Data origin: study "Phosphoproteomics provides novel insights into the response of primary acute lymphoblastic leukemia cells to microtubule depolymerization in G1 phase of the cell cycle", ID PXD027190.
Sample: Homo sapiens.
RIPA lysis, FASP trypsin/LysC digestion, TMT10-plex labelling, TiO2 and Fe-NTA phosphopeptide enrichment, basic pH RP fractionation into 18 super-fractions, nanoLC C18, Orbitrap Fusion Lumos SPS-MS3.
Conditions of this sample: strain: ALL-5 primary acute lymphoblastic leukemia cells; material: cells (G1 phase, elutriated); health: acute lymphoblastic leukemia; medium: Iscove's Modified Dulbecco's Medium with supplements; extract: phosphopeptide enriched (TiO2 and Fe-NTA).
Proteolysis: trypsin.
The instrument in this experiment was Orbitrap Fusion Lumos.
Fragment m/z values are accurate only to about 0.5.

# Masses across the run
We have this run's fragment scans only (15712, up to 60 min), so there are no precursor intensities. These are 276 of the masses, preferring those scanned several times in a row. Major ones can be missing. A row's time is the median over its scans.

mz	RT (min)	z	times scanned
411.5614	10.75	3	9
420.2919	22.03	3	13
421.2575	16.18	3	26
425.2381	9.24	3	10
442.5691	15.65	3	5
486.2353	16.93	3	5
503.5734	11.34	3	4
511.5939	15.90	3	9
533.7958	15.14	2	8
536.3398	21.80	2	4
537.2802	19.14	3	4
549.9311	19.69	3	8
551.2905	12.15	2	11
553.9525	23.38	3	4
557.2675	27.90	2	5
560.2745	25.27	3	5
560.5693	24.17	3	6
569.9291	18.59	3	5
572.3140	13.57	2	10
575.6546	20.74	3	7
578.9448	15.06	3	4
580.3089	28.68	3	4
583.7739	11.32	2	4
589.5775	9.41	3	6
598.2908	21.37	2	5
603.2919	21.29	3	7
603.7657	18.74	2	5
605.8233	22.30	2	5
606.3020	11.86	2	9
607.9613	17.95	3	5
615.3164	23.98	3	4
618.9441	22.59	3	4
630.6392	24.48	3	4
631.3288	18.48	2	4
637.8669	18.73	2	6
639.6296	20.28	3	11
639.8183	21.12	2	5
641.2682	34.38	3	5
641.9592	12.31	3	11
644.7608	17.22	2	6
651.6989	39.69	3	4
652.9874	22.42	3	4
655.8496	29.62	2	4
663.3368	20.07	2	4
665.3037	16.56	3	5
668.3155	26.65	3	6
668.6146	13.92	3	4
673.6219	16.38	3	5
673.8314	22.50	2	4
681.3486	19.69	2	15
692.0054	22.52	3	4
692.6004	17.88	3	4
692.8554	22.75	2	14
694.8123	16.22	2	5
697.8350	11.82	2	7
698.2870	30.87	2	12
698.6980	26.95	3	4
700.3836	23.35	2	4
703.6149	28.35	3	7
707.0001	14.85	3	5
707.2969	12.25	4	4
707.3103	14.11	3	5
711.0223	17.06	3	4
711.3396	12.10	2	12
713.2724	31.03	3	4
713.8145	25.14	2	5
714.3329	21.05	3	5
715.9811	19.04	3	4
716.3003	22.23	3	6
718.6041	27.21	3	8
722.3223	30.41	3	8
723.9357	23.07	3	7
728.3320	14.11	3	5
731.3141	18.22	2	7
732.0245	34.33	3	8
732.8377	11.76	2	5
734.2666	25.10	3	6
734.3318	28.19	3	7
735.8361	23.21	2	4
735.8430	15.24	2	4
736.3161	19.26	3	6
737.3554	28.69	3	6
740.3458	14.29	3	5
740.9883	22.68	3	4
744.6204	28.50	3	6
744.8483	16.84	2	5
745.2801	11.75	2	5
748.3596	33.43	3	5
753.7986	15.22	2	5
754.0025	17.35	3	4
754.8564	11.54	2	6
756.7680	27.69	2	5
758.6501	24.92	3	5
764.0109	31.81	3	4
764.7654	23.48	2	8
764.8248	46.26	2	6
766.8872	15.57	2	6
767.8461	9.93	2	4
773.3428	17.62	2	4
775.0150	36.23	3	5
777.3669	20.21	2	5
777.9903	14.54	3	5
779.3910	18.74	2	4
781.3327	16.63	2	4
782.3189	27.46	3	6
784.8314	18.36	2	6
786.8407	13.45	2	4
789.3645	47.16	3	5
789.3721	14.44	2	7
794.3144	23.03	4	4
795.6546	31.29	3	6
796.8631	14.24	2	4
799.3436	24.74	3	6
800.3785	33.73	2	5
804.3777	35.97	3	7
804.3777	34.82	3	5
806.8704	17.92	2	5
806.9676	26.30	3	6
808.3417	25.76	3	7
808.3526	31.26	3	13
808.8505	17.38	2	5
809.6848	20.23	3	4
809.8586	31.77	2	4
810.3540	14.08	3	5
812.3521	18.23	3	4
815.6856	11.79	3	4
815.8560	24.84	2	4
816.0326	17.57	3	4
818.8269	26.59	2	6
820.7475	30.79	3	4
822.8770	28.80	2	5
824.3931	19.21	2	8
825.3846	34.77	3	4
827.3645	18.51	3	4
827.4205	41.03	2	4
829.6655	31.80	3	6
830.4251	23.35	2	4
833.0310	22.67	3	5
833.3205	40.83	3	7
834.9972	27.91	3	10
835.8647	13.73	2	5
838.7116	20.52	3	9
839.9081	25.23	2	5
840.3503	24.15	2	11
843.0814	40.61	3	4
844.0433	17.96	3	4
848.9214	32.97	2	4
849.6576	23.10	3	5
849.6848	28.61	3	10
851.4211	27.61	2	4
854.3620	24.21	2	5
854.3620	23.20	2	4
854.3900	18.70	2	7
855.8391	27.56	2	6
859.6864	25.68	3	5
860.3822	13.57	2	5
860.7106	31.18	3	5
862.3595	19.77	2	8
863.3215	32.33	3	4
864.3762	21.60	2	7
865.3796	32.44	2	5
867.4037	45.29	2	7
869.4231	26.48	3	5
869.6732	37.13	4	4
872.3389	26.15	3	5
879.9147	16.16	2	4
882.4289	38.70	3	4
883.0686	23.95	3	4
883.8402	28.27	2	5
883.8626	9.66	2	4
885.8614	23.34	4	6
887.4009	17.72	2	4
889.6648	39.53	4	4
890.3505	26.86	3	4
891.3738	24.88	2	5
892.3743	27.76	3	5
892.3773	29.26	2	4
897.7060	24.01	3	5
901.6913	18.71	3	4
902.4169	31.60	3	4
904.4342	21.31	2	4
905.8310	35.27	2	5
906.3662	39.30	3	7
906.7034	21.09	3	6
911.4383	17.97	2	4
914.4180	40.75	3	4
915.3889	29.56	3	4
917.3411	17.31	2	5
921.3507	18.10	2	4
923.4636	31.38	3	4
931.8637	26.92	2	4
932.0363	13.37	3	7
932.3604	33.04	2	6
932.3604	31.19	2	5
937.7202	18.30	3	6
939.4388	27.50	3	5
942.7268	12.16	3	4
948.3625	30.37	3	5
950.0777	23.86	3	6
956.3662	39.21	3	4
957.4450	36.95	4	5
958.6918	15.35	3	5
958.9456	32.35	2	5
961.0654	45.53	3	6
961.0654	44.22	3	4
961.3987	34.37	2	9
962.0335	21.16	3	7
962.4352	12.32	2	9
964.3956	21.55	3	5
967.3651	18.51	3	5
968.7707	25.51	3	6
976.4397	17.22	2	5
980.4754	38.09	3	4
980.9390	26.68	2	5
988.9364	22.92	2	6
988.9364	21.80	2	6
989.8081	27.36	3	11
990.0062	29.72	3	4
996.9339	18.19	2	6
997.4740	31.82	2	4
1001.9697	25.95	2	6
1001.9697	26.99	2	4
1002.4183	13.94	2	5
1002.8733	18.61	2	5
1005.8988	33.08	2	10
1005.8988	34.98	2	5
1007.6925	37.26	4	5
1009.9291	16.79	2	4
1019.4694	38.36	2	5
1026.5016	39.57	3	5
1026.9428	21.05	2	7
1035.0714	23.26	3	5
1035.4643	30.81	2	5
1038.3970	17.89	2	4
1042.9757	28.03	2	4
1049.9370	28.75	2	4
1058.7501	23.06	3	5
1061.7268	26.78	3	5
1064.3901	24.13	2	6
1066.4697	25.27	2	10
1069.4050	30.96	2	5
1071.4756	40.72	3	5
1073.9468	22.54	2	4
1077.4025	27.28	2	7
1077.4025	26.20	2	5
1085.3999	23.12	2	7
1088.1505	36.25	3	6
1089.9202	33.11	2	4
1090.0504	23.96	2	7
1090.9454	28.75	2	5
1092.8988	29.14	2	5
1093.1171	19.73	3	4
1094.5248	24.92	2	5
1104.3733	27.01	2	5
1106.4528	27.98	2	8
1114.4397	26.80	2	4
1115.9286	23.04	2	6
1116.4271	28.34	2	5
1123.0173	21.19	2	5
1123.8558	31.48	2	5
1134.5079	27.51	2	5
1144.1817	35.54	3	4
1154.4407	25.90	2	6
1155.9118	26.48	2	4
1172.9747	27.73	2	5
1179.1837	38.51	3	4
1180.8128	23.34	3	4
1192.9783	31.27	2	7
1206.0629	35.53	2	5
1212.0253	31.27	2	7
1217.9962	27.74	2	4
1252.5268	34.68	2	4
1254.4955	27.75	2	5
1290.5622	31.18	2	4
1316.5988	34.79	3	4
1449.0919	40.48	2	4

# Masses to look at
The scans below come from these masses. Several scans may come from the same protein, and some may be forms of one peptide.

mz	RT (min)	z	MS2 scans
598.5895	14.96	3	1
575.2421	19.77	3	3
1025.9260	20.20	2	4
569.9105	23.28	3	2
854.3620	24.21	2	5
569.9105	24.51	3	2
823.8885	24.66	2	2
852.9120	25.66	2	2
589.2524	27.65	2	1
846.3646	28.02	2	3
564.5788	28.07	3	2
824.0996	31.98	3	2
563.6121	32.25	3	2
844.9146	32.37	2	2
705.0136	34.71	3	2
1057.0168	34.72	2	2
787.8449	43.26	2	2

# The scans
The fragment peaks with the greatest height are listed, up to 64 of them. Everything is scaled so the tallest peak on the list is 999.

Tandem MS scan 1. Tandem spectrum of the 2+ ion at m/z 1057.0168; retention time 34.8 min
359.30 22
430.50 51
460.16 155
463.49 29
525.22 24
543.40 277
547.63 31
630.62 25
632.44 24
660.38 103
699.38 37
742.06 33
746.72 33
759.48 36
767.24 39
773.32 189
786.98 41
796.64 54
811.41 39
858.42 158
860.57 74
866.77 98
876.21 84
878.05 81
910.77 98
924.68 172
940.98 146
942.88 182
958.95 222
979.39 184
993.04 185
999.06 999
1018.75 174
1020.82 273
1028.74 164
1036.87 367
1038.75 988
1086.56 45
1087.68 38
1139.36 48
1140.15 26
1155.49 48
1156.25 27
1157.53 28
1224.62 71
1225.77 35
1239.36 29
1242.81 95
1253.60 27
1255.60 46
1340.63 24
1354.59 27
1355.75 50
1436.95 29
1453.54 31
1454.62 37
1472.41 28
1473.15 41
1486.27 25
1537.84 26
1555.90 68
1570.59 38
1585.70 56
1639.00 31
Proposed sequence: (+229.16)-DDSIISS(+79.97)LDVTDIAPSR
Confidence in the match: 98%
Protein: DNA repair protein XRCC4 (XRCC4, Q13426)
Explained peaks:
mz,ion
359.30,y3
543.40,y5
759.48,y7
858.42,y8
1086.56,y10
1253.60,y11
1340.63,y12
1453.54,y13
460.16,b2
660.38,b4
773.32,b5
860.57,b6
1255.60,b9
1354.59,b10
1570.59,b12
525.22,y5-H2O
1155.49,y11-H3PO4
1242.81,y12-H3PO4
1355.75,y13-H3PO4
1555.90,y15-H3PO4
876.21,y16-H2O²⁺
1157.53,b9-H3PO4
1585.70,b13-H3PO4
632.44,a4
1087.68,y10 iso1

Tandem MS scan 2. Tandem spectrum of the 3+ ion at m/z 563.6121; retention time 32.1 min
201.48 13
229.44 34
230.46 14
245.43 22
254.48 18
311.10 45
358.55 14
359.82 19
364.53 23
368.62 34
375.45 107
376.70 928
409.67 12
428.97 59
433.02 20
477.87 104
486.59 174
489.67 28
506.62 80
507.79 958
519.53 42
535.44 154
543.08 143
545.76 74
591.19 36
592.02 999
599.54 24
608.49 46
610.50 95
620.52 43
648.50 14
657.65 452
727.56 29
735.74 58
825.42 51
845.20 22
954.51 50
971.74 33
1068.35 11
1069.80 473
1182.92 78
Proposed sequence: (+229.16)-EGES(+79.97)LEDLMK(+229.16)
Confidence in the match: 99%
Protein: Plastin-2 (LCP1, P13796)
Explained peaks:
mz,ion
376.70,y1
507.79,y2
311.10,y3²⁺
735.74,y4
368.62,y4²⁺
433.02,y5²⁺
545.76,b3
477.87,b6²⁺
1069.80,b7
535.44,b7²⁺
1182.92,b8
592.02,b8²⁺
657.65,b9²⁺
364.53,b5-H3PO4²⁺
428.97,b6-H3PO4²⁺
971.74,b7-H3PO4
486.59,b7-H3PO4²⁺
543.08,b8-H3PO4²⁺
608.49,b9-H3PO4²⁺

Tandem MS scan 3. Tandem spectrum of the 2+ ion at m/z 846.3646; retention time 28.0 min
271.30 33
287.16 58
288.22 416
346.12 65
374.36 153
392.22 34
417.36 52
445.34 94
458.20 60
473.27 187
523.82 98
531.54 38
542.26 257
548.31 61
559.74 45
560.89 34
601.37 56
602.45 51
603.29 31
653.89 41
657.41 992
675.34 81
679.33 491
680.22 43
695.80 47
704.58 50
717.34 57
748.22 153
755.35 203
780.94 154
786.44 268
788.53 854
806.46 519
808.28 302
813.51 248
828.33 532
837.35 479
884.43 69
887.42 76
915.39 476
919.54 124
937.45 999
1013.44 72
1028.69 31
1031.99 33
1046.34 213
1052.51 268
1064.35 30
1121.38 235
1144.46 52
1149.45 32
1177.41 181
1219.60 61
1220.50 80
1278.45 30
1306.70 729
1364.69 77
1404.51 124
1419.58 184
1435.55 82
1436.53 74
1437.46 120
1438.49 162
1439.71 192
Proposed sequence: (+229.16)-GSVS(+79.97)DEEMMELR
Confidence in the match: 99%
Protein: Plastin-2 (LCP1, P13796)
Explained peaks:
mz,ion
288.22,y2
417.36,y3
548.31,y4
679.33,y5
808.28,y6
937.45,y7
1052.51,y8
1219.60,y9
287.16,b1
374.36,b2
473.27,b3
755.35,b5
884.43,b6
1013.44,b7
1144.46,b8
1404.51,b10
271.30,y2-NH3
1121.38,y9-H3PO4
601.37,y9-H2O²⁺
1220.50,y10-H3PO4
542.26,b4-H3PO4
657.41,b5-H3PO4
786.44,b6-H3PO4
915.39,b7-H3PO4
1046.34,b8-H3PO4
1177.41,b9-H3PO4
1306.70,b10-H3PO4
1419.58,b11-H3PO4
346.12,a2
445.34,a3
837.35,parent-H2O²⁺
680.22,y5 iso1

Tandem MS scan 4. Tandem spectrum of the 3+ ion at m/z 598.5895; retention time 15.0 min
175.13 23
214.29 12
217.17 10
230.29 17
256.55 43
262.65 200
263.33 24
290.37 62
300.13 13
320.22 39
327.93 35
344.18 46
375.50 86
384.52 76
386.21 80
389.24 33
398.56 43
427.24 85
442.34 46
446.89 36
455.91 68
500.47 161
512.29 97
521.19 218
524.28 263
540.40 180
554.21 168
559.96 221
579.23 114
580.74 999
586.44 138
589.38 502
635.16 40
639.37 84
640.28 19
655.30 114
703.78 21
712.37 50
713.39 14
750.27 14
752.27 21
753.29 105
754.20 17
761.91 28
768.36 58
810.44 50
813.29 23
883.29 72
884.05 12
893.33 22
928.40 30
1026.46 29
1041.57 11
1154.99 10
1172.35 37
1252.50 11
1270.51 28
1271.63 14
Proposed sequence: (+229.16)-AGS(+79.97)IDGTDEDPHDR
Confidence in the match: 99%
Protein: U11/U12 small nuclear ribonucleoprotein 35 kDa protein (SNRNP35, Q16560)
Explained peaks:
mz,ion
175.13,y1
290.37,y2
427.24,y3
524.28,y4
262.65,y4²⁺
639.37,y5
768.36,y6
883.29,y7
442.34,y7²⁺
1041.57,y9
521.19,y9²⁺
386.21,y10³⁺
753.29,b5
1026.46,b8
1270.51,b10
512.29,y9-H2O²⁺
540.40,b4-H3PO4
655.30,b5-H3PO4
712.37,b6-H3PO4
893.33,b7-H2O
928.40,b8-H3PO4
703.78,b12-H3PO4²⁺
640.28,y5 iso1
713.39,b6-H3PO4 iso1
754.20,b5 iso1
1271.63,b10 iso1

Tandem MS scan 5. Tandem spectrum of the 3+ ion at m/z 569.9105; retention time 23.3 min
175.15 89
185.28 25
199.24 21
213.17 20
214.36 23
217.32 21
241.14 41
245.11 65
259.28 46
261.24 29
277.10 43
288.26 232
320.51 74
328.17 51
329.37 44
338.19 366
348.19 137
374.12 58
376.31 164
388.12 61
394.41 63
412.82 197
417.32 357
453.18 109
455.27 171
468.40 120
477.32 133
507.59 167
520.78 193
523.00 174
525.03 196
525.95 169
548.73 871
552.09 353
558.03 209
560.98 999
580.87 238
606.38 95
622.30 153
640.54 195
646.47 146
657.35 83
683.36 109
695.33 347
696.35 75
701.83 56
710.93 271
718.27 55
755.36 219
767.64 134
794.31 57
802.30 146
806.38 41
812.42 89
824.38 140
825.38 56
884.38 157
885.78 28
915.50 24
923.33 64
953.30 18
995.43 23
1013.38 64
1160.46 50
Against scan 3, the neutral mass is about 16.00 Da heavier. The peaks in common include that scan's b5, b6, b7, y2 and y3. Moved by the same mass: that scan's b8 to 1160.46, y5 to 695.33, y6 to 824.38.
Proposed sequence: (+229.16)-GS(+79.97)VSDEEM(+15.99)MELR
Confidence in the match: 85%
Could also be: (+229.16)-GSVS(+79.97)DEEM(+15.99)MELR (10%)
The peaks do not settle the modification site.
Protein: Plastin-2 (LCP1, P13796)
Explained peaks (first sequence):
mz,ion
175.15,y1
288.26,y2
417.32,y3
695.33,y5
348.19,y5²⁺
824.38,y6
412.82,y6²⁺
477.32,y7²⁺
755.36,b5
884.38,b6
1013.38,b7
507.59,b7²⁺
1160.46,b8
580.87,b8²⁺
646.47,b9²⁺
710.93,b10²⁺
767.64,b11²⁺
806.38,y6-H2O
468.40,y7-H2O²⁺
455.27,b3-H3PO4
622.30,b4-H2O
657.35,b5-H3PO4
915.50,b7-H3PO4
995.43,b7-H2O
701.83,b10-H2O²⁺
718.27,b11-H3PO4²⁺
259.28,a1
696.35,y5 iso1
825.38,y6 iso1

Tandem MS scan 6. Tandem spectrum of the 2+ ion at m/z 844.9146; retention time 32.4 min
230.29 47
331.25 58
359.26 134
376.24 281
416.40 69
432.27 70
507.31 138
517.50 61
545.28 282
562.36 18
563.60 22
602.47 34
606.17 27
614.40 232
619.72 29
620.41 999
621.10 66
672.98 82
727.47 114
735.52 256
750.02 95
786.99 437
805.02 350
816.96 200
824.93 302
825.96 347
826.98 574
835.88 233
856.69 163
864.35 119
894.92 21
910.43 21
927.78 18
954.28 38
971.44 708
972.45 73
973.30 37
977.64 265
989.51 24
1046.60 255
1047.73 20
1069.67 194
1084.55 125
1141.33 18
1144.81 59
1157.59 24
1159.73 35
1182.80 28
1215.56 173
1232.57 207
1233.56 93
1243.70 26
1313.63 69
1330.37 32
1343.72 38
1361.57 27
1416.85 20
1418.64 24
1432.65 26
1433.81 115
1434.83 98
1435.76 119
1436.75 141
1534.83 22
The same neutral mass as scan 2, at another charge and at about the same time. The peaks in common include scan 2's b3, b7, y1, y2 and y4.
Proposed sequence: (+229.16)-EGES(+79.97)LEDLMK(+229.16)
Confidence in the match: 99%
Protein: Plastin-2 (LCP1, P13796)
Explained peaks:
mz,ion
376.24,y1
507.31,y2
620.41,y3
735.52,y4
864.35,y5
977.64,y6
359.26,b1
416.40,b2
545.28,b3
954.28,b6
1069.67,b7
602.47,y3-H2O
1046.60,y7-H3PO4
1232.57,y9-H3PO4
614.40,b4-H3PO4
727.47,b5-H3PO4
971.44,b7-H3PO4
1084.55,b8-H3PO4
1215.56,b9-H3PO4
331.25,a1
835.88,parent-H2O²⁺
972.45,b7-H3PO4 iso1
1047.73,y7-H3PO4 iso1
1233.56,y9-H3PO4 iso1

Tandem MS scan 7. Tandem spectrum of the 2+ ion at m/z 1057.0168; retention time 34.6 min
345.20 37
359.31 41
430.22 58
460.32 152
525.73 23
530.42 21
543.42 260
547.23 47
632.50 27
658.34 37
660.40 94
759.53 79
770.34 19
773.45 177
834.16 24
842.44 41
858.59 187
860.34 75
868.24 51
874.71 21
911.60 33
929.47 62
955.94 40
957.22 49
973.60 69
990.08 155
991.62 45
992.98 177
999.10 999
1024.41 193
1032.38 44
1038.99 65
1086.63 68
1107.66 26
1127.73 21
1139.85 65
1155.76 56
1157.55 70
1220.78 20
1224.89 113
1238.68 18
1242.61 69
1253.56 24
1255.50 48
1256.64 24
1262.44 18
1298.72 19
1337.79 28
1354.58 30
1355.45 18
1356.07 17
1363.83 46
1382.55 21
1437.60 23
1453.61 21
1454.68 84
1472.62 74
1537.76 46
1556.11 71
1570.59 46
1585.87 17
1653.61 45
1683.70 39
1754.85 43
Same precursor as scan 1 and at about the same time. The peaks in common include that scan's b9, b10, y3, y5, y7, y8, y10 and y11.
Proposed sequence: (+229.16)-DDSIISS(+79.97)LDVTDIAPSR
Confidence in the match: 98%
Protein: DNA repair protein XRCC4 (XRCC4, Q13426)
Explained peaks:
mz,ion
359.31,y3
430.22,y4
543.42,y5
658.34,y6
759.53,y7
858.59,y8
973.60,y9
1086.63,y10
1253.56,y11
345.20,b1
460.32,b2
547.23,b3
660.40,b4
773.45,b5
1255.50,b9
1354.58,b10
1754.85,b14
1155.76,y11-H3PO4
1242.61,y12-H3PO4
842.44,b6-H2O
929.47,b7-H3PO4
1157.55,b9-H3PO4
1585.87,b13-H3PO4
632.50,a4
1355.45,b10 iso1

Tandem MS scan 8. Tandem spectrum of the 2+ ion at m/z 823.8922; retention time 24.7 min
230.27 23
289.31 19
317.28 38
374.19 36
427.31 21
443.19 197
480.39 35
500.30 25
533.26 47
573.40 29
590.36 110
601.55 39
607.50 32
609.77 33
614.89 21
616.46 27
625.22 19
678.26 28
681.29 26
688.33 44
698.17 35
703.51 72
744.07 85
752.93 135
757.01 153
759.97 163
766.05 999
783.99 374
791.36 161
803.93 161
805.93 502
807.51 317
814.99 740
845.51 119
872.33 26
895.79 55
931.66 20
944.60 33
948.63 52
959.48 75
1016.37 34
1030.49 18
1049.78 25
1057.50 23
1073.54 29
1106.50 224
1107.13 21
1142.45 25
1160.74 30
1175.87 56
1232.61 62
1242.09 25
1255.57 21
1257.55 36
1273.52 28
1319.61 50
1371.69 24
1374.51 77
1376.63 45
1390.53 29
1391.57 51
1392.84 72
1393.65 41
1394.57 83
Proposed sequence: (+229.16)-SGS(+79.97)GTMNLGGSLTR
Confidence in the match: 98%
Protein: F-actin-capping protein subunit beta (CAPZB, P47756)
Explained peaks:
mz,ion
533.26,y5
590.36,y6
703.51,y7
948.63,y9
1049.78,y10
1106.50,y11
317.28,b1
374.19,b2
944.60,b7
1057.50,b8
1371.69,b12
573.40,y6-NH3
931.66,y9-NH3
1255.57,y12-H2O
1232.61,y13-H3PO4
443.19,b3-H3PO4
500.30,b4-H3PO4
601.55,b5-H3PO4
681.29,b5-H2O
959.48,b8-H3PO4
1016.37,b9-H3PO4
1073.54,b10-H3PO4
1160.74,b11-H3PO4
289.31,a1
814.99,parent-H2O²⁺

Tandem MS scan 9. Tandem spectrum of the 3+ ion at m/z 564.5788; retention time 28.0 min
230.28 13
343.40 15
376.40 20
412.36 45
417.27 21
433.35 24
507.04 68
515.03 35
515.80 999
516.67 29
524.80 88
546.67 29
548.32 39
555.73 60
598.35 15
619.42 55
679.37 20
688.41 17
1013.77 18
Proposed sequence: (+229.16)-GSVS(+79.97)DEEMMELR
Confidence in the match: 50%
Could also be: (+229.16)-GS(+79.97)VSDEEMMELR (40%)
The peaks do not settle the modification site.
Protein: Plastin-2 (LCP1, P13796)
Explained peaks (first sequence):
mz,ion
417.27,y3
548.32,y4
679.37,y5

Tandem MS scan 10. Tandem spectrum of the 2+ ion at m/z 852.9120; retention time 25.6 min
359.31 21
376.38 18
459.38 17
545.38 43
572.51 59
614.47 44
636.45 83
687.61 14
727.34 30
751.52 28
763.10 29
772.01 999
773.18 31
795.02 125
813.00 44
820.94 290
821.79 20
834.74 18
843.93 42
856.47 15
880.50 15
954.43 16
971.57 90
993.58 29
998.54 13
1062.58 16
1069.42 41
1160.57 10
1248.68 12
Against scan 6, the neutral mass is about 15.99 Da heavier. Shared peaks include scan 6's b3, b6, b7 and y1. Moved by the same mass: scan 6's y3 to 636.45, y4 to 751.52, y6 to 993.58.
Proposed sequence: (+229.16)-EGES(+79.97)LEDLM(+15.99)K(+229.16)
Confidence in the match: 99%
Protein: Plastin-2 (LCP1, P13796)
Explained peaks:
mz,ion
376.38,y1
636.45,y3
751.52,y4
993.58,y6
545.38,b3
954.43,b6
1069.42,b7
1062.58,y7-H3PO4
1248.68,y9-H3PO4
614.47,b4-H3PO4
727.34,b5-H3PO4
856.47,b6-H3PO4
971.57,b7-H3PO4
843.93,parent-H2O²⁺

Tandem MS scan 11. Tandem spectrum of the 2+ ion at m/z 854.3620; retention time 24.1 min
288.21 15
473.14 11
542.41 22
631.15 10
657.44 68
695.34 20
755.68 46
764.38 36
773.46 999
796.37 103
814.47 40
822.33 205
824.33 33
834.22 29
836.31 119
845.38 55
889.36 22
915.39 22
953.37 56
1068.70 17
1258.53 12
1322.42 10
Proposed sequence: (+229.16)-GSVS(+79.97)DEEM(+15.99)MELR
Confidence in the match: 50%
Could also be: (+229.16)-GSVS(+79.97)DEEMM(+15.99)ELR (35%); (+229.16)-GS(+79.97)VSDEEMM(+15.99)ELR (5%)
The peaks do not settle the modification site.
Protein: Plastin-2 (LCP1, P13796)
Explained peaks (first sequence):
mz,ion
288.21,y2
695.34,y5
824.33,y6
953.37,y7
542.41,b4-H3PO4
657.44,b5-H3PO4
915.39,b7-H3PO4
1322.42,b10-H3PO4
845.38,parent-H2O²⁺

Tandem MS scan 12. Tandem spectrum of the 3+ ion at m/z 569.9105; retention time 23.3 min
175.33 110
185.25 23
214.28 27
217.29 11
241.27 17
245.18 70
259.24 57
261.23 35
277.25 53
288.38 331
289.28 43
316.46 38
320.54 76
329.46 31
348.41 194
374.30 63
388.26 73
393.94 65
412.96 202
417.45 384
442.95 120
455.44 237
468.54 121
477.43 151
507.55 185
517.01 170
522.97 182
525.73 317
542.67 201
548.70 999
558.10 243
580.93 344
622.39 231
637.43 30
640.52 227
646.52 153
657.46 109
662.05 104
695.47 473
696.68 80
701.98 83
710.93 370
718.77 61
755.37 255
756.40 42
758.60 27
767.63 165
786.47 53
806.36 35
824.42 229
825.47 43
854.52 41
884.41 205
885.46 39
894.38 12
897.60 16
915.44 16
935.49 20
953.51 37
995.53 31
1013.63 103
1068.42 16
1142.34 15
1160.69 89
The same precursor as scan 5 and at about the same time. Recurring here: that scan's y1, y2, y3, y5, y5²⁺, y6, y6²⁺ and y7²⁺.
Proposed sequence: (+229.16)-GS(+79.97)VSDEEM(+15.99)MELR
Confidence in the match: 75%
Could also be: (+229.16)-GSVS(+79.97)DEEM(+15.99)MELR (20%)
The peaks do not settle the modification site.
Protein: Plastin-2 (LCP1, P13796)
Explained peaks (first sequence):
mz,ion
175.33,y1
288.38,y2
417.45,y3
548.70,y4
695.47,y5
348.41,y5²⁺
824.42,y6
412.96,y6²⁺
953.51,y7
477.43,y7²⁺
640.52,b4
755.37,b5
884.41,b6
442.95,b6²⁺
1013.63,b7
507.55,b7²⁺
1160.69,b8
580.93,b8²⁺
646.52,b9²⁺
710.93,b10²⁺
767.63,b11²⁺
468.54,y7-H2O²⁺
455.44,b3-H3PO4
622.39,b4-H2O
657.46,b5-H3PO4
786.47,b6-H3PO4
393.94,b6-H3PO4²⁺
915.44,b7-H3PO4
995.53,b7-H2O
637.43,b9-H2O²⁺
662.05,b10-H3PO4²⁺
701.98,b10-H2O²⁺
718.77,b11-H3PO4²⁺
758.60,b11-H2O²⁺
259.24,a1
756.40,b5 iso1
825.47,y6 iso1
885.46,b6 iso1

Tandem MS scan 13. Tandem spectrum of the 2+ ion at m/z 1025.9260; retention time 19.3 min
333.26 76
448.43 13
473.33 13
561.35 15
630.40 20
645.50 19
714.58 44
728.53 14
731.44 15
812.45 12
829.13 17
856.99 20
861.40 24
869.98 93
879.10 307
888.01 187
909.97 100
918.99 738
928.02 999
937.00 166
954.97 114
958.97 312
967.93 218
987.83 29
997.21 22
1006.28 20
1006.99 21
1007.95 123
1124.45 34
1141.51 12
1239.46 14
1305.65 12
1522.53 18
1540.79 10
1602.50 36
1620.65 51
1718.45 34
Proposed sequence: (+229.16)-C(+57.02)RS(+79.97)NS(+79.97)EEGNHDK(+229.16)
Confidence in the match: 30%
Protein: Leucine zipper protein 4 (LUZP4, Q9P127), if the peptide is right
Explained peaks:
mz,ion
928.02,y6

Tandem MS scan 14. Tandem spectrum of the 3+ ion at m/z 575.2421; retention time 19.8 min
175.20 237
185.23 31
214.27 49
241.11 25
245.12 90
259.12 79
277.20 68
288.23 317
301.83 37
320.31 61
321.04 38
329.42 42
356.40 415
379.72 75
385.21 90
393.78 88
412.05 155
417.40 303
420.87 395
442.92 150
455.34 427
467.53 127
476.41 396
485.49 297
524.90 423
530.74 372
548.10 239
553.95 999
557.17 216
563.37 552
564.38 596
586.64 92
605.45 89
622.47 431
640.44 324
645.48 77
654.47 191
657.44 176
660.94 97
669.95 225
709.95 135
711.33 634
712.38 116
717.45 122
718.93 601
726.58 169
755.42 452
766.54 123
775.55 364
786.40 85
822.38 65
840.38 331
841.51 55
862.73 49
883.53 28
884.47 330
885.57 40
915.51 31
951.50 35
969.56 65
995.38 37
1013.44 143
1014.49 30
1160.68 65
Against scan 5, the neutral mass is about 15.99 Da heavier. The peaks in common include that scan's b5, b6, b7, b8, y1, y2 and y3. Moved by the same mass, divided by the ion's charge: that scan's b9²⁺ to 654.47, b10²⁺ to 718.93, b11²⁺ to 775.55, y5 to 711.33, y6 to 840.38.
Proposed sequence: (+229.16)-GS(+79.97)VSDEEM(+15.99)M(+15.99)ELR
Confidence in the match: 98%
Protein: Plastin-2 (LCP1, P13796)
Explained peaks:
mz,ion
175.20,y1
288.23,y2
417.40,y3
564.38,y4
711.33,y5
840.38,y6
420.87,y6²⁺
969.56,y7
485.49,y7²⁺
586.64,y9²⁺
640.44,b4
755.42,b5
884.47,b6
442.92,b6²⁺
1013.44,b7
1160.68,b8
654.47,b9²⁺
718.93,b10²⁺
775.55,b11²⁺
822.38,y6-H2O
412.05,y6-H2O²⁺
951.50,y7-H2O
455.34,b3-H3PO4
657.44,b5-H3PO4
786.40,b6-H3PO4
393.78,b6-H3PO4²⁺
915.51,b7-H3PO4
605.45,b9-H3PO4²⁺
645.48,b9-H2O²⁺
669.95,b10-H3PO4²⁺
709.95,b10-H2O²⁺
726.58,b11-H3PO4²⁺
766.54,b11-H2O²⁺
356.40,b2-H3PO4 or y5²⁺
712.38,y5 iso1
841.51,y6 iso1
885.57,b6 iso1
1014.49,b7 iso1

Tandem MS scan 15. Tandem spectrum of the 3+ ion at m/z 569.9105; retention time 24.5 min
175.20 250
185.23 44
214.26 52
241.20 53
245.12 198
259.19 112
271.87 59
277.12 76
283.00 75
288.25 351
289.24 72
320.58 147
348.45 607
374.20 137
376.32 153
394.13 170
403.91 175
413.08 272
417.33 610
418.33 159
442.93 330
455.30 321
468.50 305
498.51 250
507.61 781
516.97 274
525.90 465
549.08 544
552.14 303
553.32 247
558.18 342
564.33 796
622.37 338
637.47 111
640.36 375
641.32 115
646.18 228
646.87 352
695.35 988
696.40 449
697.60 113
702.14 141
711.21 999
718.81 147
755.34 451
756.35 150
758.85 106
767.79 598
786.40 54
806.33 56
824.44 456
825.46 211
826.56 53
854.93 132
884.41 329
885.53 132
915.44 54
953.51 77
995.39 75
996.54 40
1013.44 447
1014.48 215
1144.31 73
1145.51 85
Same precursor as scan 5. A modification may sit on another residue here, which would move the fragments between the two sites. Shared peaks include scan 5's b11²⁺, y1, y2, y3, y5, y5²⁺, y6 and y6²⁺.
Proposed sequence: (+229.16)-GS(+79.97)VSDEEMM(+15.99)ELR
Confidence in the match: 85%
Could also be: (+229.16)-GSVS(+79.97)DEEMM(+15.99)ELR (10%)
The peaks do not settle the modification site.
Protein: Plastin-2 (LCP1, P13796)
Explained peaks (first sequence):
mz,ion
175.20,y1
288.25,y2
417.33,y3
564.33,y4
695.35,y5
348.45,y5²⁺
824.44,y6
413.08,y6²⁺
953.51,y7
277.12,b3²⁺
640.36,b4
755.34,b5
884.41,b6
442.93,b6²⁺
1013.44,b7
507.61,b7²⁺
646.18,b9²⁺
767.79,b11²⁺
806.33,y6-H2O
403.91,y6-H2O²⁺
455.30,b3-H3PO4
271.87,b4-H3PO4²⁺
786.40,b6-H3PO4
394.13,b6-H3PO4²⁺
915.44,b7-H3PO4
995.39,b7-H2O
498.51,b7-H2O²⁺
637.47,b9-H2O²⁺
718.81,b11-H3PO4²⁺
259.19,a1
711.21,y11²⁺ or b10²⁺
418.33,y3 iso1
641.32,b4 iso1
696.40,y5 iso1
756.35,b5 iso1
825.46,y6 iso1
885.53,b6 iso1
996.54,b7-H2O iso1
1014.48,b7 iso1

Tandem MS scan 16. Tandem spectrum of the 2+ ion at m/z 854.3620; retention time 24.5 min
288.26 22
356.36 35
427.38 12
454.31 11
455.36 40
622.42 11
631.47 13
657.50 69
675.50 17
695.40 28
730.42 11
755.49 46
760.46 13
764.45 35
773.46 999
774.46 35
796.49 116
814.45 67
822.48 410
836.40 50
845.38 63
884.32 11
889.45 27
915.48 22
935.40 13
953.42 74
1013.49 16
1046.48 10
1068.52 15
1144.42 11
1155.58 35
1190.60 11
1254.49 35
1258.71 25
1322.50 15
Same neutral mass as scan 5, in a different charge state. A modification may sit on another residue here, which would move the fragments between the two sites. Shared peaks include scan 5's b5, b7, y2 and y5.
Proposed sequence: (+229.16)-GS(+79.97)VSDEEMM(+15.99)ELR
Confidence in the match: 95%
Protein: Plastin-2 (LCP1, P13796)
Explained peaks:
mz,ion
288.26,y2
695.40,y5
953.42,y7
1155.58,y9
1254.49,y10
454.31,b2
755.49,b5
1013.49,b7
356.36,b2-H3PO4
455.36,b3-H3PO4
657.50,b5-H3PO4
915.48,b7-H3PO4
1046.48,b8-H3PO4
845.38,parent-H2O²⁺

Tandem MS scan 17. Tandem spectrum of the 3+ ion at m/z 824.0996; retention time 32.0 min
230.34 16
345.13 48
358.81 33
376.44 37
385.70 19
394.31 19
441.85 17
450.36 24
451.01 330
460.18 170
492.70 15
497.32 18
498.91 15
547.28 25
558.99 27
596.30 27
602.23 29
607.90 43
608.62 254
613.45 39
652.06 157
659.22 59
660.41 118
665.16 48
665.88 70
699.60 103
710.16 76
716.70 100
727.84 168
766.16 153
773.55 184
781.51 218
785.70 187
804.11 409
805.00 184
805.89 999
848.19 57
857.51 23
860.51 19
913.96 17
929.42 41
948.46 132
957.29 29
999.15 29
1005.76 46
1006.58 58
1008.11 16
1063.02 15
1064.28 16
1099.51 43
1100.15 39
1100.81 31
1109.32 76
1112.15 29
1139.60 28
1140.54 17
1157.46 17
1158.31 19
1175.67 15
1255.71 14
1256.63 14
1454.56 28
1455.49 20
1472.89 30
Compared with scan 1, the neutral mass is about 357.26 Da heavier. Recurring here: scan 1's b2, b4, b5, b6 and b9. Moved by the same mass: that scan's y3 to 716.70 (y4 here).
Proposed sequence: (+229.16)-DDSIISS(+79.97)LDVTDIAPSRK(+229.16)
Confidence in the match: 65%
Could also be: (+229.16)-DDSIIS(+79.97)SLDVTDIAPSRK(+229.16) (30%)
The peaks do not settle the modification site.
Protein: DNA repair protein XRCC4 (XRCC4, Q13426)
Explained peaks (first sequence):
mz,ion
376.44,y1
716.70,y4
358.81,y4²⁺
451.01,y6²⁺
558.99,y8²⁺
608.62,y9²⁺
665.88,y10²⁺
805.89,y12²⁺
345.13,b1
460.18,b2
547.28,b3
660.41,b4
773.55,b5
860.51,b6
1255.71,b9
785.70,b12²⁺
699.60,y4-NH3
957.29,y16-H3PO4²⁺
929.42,b7-H3PO4
1256.63,b10-H3PO4
1472.89,b12-H3PO4
999.15,b17-H3PO4²⁺

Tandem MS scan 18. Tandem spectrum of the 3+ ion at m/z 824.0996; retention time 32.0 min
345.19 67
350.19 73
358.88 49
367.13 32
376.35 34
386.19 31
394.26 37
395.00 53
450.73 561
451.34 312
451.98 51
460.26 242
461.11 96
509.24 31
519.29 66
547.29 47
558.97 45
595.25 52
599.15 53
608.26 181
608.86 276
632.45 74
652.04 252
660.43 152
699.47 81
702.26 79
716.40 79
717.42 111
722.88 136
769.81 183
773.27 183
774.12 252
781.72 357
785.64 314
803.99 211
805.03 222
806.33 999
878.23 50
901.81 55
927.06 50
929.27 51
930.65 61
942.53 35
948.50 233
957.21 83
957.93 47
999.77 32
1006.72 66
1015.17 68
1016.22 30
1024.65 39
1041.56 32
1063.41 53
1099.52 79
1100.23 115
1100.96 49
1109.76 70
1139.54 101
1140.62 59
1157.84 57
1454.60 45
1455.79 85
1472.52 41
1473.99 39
Against scan 1, this peptide measures about 357.26 Da heavier. Recurring here: that scan's b2, b4 and b5. Moved by the same mass: that scan's y3 to 716.40 (y4 here).
Proposed sequence: (+229.16)-DDSIISS(+79.97)LDVTDIAPSRK(+229.16)
Confidence in the match: 50%
Could also be: (+229.16)-DDSIIS(+79.97)SLDVTDIAPSRK(+229.16) (45%)
The peaks do not settle the modification site.
Protein: DNA repair protein XRCC4 (XRCC4, Q13426)
Explained peaks (first sequence):
mz,ion
376.35,y1
716.40,y4
358.88,y4²⁺
394.26,y5²⁺
450.73,y6²⁺
558.97,y8²⁺
608.86,y9²⁺
722.88,y11²⁺
806.33,y12²⁺
345.19,b1
460.26,b2
547.29,b3
660.43,b4
773.27,b5
1455.79,b11
785.64,b12²⁺
699.47,y4-NH3
957.21,y16-H3PO4²⁺
519.29,a3
461.11,b2 iso1

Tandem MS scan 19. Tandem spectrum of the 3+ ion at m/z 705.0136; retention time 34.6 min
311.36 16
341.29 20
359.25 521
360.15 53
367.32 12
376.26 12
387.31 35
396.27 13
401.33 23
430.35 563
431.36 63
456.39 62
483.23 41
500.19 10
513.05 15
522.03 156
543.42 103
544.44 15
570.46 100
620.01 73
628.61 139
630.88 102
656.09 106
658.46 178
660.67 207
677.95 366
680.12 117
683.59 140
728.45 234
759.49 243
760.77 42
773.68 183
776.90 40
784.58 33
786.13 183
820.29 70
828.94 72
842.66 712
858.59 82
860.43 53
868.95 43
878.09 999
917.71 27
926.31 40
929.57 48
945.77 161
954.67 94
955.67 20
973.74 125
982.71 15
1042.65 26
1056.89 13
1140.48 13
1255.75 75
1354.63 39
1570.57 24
The same neutral mass as scan 1, in a different charge state and at about the same time. Shared peaks include scan 1's b5, b6, b9, b10, y3, y5, y7 and y8.
Proposed sequence: (+229.16)-DDSIISS(+79.97)LDVTDIAPSR
Confidence in the match: 75%
Could also be: (+229.16)-DDSIIS(+79.97)SLDVTDIAPSR (25%)
The peaks do not settle the modification site.
Protein: DNA repair protein XRCC4 (XRCC4, Q13426)
Explained peaks (first sequence):
mz,ion
359.25,y3
430.35,y4
543.42,y5
658.46,y6
759.49,y7
858.59,y8
973.74,y9
773.68,b5
387.31,b5²⁺
860.43,b6
1255.75,b9
628.61,b9²⁺
1354.63,b10
677.95,b10²⁺
728.45,b11²⁺
786.13,b12²⁺
842.66,b13²⁺
878.09,b14²⁺
929.57,b7-H3PO4
1042.65,b8-H3PO4
522.03,b8-H3PO4²⁺
776.90,b12-H2O²⁺
828.94,b14-H3PO4²⁺
868.95,b14-H2O²⁺
917.71,b15-H2O²⁺
360.15,y3 iso1
431.36,y4 iso1
544.44,y5 iso1

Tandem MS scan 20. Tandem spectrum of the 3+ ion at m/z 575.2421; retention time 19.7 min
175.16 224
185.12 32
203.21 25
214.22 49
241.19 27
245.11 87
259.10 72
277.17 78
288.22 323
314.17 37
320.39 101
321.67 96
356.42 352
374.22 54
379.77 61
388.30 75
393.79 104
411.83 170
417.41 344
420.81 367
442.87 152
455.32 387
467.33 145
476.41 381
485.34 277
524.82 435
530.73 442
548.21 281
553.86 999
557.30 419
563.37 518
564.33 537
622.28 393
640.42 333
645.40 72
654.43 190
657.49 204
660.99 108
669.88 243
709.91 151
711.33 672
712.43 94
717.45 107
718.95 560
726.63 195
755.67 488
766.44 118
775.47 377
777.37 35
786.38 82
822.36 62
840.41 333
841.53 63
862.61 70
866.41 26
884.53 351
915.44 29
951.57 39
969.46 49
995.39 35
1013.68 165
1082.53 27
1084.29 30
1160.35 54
The same precursor as scan 14 and at about the same time. Shared peaks include scan 14's y2, y3, y4, y5, y6, y6²⁺, y7 and y7²⁺.
Proposed sequence: (+229.16)-GS(+79.97)VSDEEM(+15.99)M(+15.99)ELR
Confidence in the match: 90%
Could also be: (+229.16)-GSVS(+79.97)DEEM(+15.99)M(+15.99)ELR (10%)
The peaks do not settle the modification site.
Protein: Plastin-2 (LCP1, P13796)
Explained peaks (first sequence):
mz,ion
175.16,y1
288.22,y2
417.41,y3
564.33,y4
711.33,y5
356.42,y5²⁺
840.41,y6
420.81,y6²⁺
969.46,y7
485.34,y7²⁺
277.17,b3²⁺
640.42,b4
884.53,b6
442.87,b6²⁺
1160.35,b8
654.43,b9²⁺
718.95,b10²⁺
775.47,b11²⁺
822.36,y6-H2O
411.83,y6-H2O²⁺
455.32,b3-H3PO4
657.49,b5-H3PO4
786.38,b6-H3PO4
866.41,b6-H2O
393.79,b6-H3PO4²⁺
915.44,b7-H3PO4
995.39,b7-H2O
645.40,b9-H2O²⁺
669.88,b10-H3PO4²⁺
709.91,b10-H2O²⁺
726.63,b11-H3PO4²⁺
766.44,b11-H2O²⁺
712.43,y5 iso1
841.53,y6 iso1

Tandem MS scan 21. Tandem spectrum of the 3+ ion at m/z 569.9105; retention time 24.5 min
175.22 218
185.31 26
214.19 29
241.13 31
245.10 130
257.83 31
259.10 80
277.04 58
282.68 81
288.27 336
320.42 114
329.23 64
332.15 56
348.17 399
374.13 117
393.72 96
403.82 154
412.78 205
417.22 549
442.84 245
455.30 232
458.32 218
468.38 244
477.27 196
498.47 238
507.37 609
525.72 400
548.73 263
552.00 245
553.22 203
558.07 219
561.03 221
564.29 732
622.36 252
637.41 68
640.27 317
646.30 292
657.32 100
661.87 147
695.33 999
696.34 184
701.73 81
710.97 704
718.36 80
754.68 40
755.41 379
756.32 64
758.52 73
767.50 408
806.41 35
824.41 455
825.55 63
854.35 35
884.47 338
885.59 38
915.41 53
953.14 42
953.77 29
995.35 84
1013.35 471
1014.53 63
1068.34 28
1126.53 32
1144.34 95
Same precursor as scan 5. A modification may sit on another residue here, which would move the fragments between the two sites. The peaks in common include that scan's y1, y2, y3, y5, y5²⁺, y6, y6²⁺ and y7²⁺.
Proposed sequence: (+229.16)-GS(+79.97)VSDEEMM(+15.99)ELR
Confidence in the match: 95%
Protein: Plastin-2 (LCP1, P13796)
Explained peaks:
mz,ion
175.22,y1
288.27,y2
417.22,y3
564.29,y4
282.68,y4²⁺
695.33,y5
348.17,y5²⁺
824.41,y6
412.78,y6²⁺
477.27,y7²⁺
1068.34,y8
640.27,b4
755.41,b5
884.47,b6
442.84,b6²⁺
1013.35,b7
507.37,b7²⁺
1144.34,b8
646.30,b9²⁺
710.97,b10²⁺
767.50,b11²⁺
806.41,y6-H2O
403.82,y6-H2O²⁺
468.38,y7-H2O²⁺
455.30,b3-H3PO4
622.36,b4-H2O
657.32,b5-H3PO4
329.23,b5-H3PO4²⁺
393.72,b6-H3PO4²⁺
915.41,b7-H3PO4
458.32,b7-H3PO4²⁺
498.47,b7-H2O²⁺
1126.53,b8-H2O
637.41,b9-H2O²⁺
661.87,b10-H3PO4²⁺
701.73,b10-H2O²⁺
718.36,b11-H3PO4²⁺
758.52,b11-H2O²⁺
696.34,y5 iso1
756.32,b5 iso1
825.55,y6 iso1
885.59,b6 iso1
1014.53,b7 iso1

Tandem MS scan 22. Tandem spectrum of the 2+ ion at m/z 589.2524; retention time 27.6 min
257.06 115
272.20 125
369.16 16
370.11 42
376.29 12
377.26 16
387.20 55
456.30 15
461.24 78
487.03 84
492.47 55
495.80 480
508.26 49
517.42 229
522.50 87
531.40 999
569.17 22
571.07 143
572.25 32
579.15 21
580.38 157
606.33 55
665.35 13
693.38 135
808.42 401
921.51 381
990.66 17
Proposed sequence: (+229.16)-FDNSDLS(+79.97)A
Confidence in the match: 99%
Protein: Poly(U)-binding-splicing factor PUF60 (PUF60, Q9UHX1)
Explained peaks:
mz,ion
257.06,y2
370.11,y3
377.26,b1
492.47,b2
606.33,b3
693.38,b4
808.42,b5
921.51,b6
272.20,y3-H3PO4
387.20,y4-H3PO4
990.66,b7-H3PO4
495.80,b7-H3PO4²⁺
580.38,parent-H2O²⁺

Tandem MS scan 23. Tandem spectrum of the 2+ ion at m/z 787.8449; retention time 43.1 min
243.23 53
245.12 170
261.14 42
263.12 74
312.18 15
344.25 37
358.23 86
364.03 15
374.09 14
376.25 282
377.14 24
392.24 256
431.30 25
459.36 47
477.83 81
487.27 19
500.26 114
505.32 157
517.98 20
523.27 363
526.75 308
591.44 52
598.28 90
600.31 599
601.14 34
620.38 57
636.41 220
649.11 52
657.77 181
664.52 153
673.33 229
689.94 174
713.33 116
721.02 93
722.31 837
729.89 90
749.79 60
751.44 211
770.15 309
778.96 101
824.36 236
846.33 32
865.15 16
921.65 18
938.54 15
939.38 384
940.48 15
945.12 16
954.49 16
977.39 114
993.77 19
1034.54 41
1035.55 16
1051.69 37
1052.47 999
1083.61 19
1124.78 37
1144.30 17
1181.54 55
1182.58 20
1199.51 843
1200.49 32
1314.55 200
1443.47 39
Proposed sequence: (+229.16)-NSS(+79.97)PEDLFDEI
Confidence in the match: 98%
Protein: DNA repair protein XRCC4 (XRCC4, Q13426)
Explained peaks:
mz,ion
261.14,y2
376.25,y3
523.27,y4
636.41,y5
751.44,y6
977.39,y8
344.25,b1
431.30,b2
598.28,b3
824.36,b5
939.38,b6
1052.47,b7
1199.51,b8
1314.55,b9
1443.47,b10
243.23,y2-H2O
358.23,y3-H2O
505.32,y4-H2O
500.26,b3-H3PO4
954.49,b7-H3PO4
1034.54,b7-H2O
1181.54,b8-H2O
778.96,parent-H2O²⁺
377.14,y3 iso1
940.48,b6 iso1
1200.49,b8 iso1

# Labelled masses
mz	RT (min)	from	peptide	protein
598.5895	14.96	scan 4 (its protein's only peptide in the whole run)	(+229.16)-AGS(+79.97)IDGTDEDPHDR	SNRNP35 (rests on one peptide)
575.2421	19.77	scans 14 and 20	(+229.16)-GS(+79.97)VSDEEM(+15.99)M(+15.99)ELR	LCP1
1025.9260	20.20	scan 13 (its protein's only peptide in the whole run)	(+229.16)-C(+57.02)RS(+79.97)NS(+79.97)EEGNHDK(+229.16) (only a guess)	LUZP4, if the peptide is right (rests on one peptide)
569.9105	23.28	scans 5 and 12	(+229.16)-GS(+79.97)VSDEEM(+15.99)MELR (site uncertain)	LCP1
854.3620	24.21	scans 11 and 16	(+229.16)-GS(+79.97)VSDEEMM(+15.99)ELR	LCP1
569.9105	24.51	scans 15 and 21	(+229.16)-GS(+79.97)VSDEEMM(+15.99)ELR	LCP1
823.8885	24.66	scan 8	(+229.16)-SGS(+79.97)GTMNLGGSLTR	CAPZB
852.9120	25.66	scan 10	(+229.16)-EGES(+79.97)LEDLM(+15.99)K(+229.16)	LCP1
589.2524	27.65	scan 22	(+229.16)-FDNSDLS(+79.97)A	PUF60
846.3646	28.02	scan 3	(+229.16)-GSVS(+79.97)DEEMMELR	LCP1
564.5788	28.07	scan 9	(+229.16)-GSVS(+79.97)DEEMMELR (site uncertain)	LCP1
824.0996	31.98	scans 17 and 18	(+229.16)-DDSIISS(+79.97)LDVTDIAPSRK(+229.16) (site uncertain)	XRCC4
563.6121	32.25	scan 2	(+229.16)-EGES(+79.97)LEDLMK(+229.16)	LCP1
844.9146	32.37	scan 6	(+229.16)-EGES(+79.97)LEDLMK(+229.16)	LCP1
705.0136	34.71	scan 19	(+229.16)-DDSIISS(+79.97)LDVTDIAPSR (site uncertain)	XRCC4
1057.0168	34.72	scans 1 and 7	(+229.16)-DDSIISS(+79.97)LDVTDIAPSR	XRCC4
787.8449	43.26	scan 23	(+229.16)-NSS(+79.97)PEDLFDEI	XRCC4

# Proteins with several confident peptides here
- Scans 1, 7, 17, 18, 19 and 23: 3 peptides of DNA repair protein XRCC4 (XRCC4, Q13426). These scans cover residues 254-271 and 326-336 of its 336 residues.
- Scans 2, 3, 5, 6, 9, 10, 11, 12, 14, 15, 16, 20 and 21: 2 peptides of Plastin-2 (LCP1, P13796). These scans cover residues 4-15 and 254-263 of its 627 residues.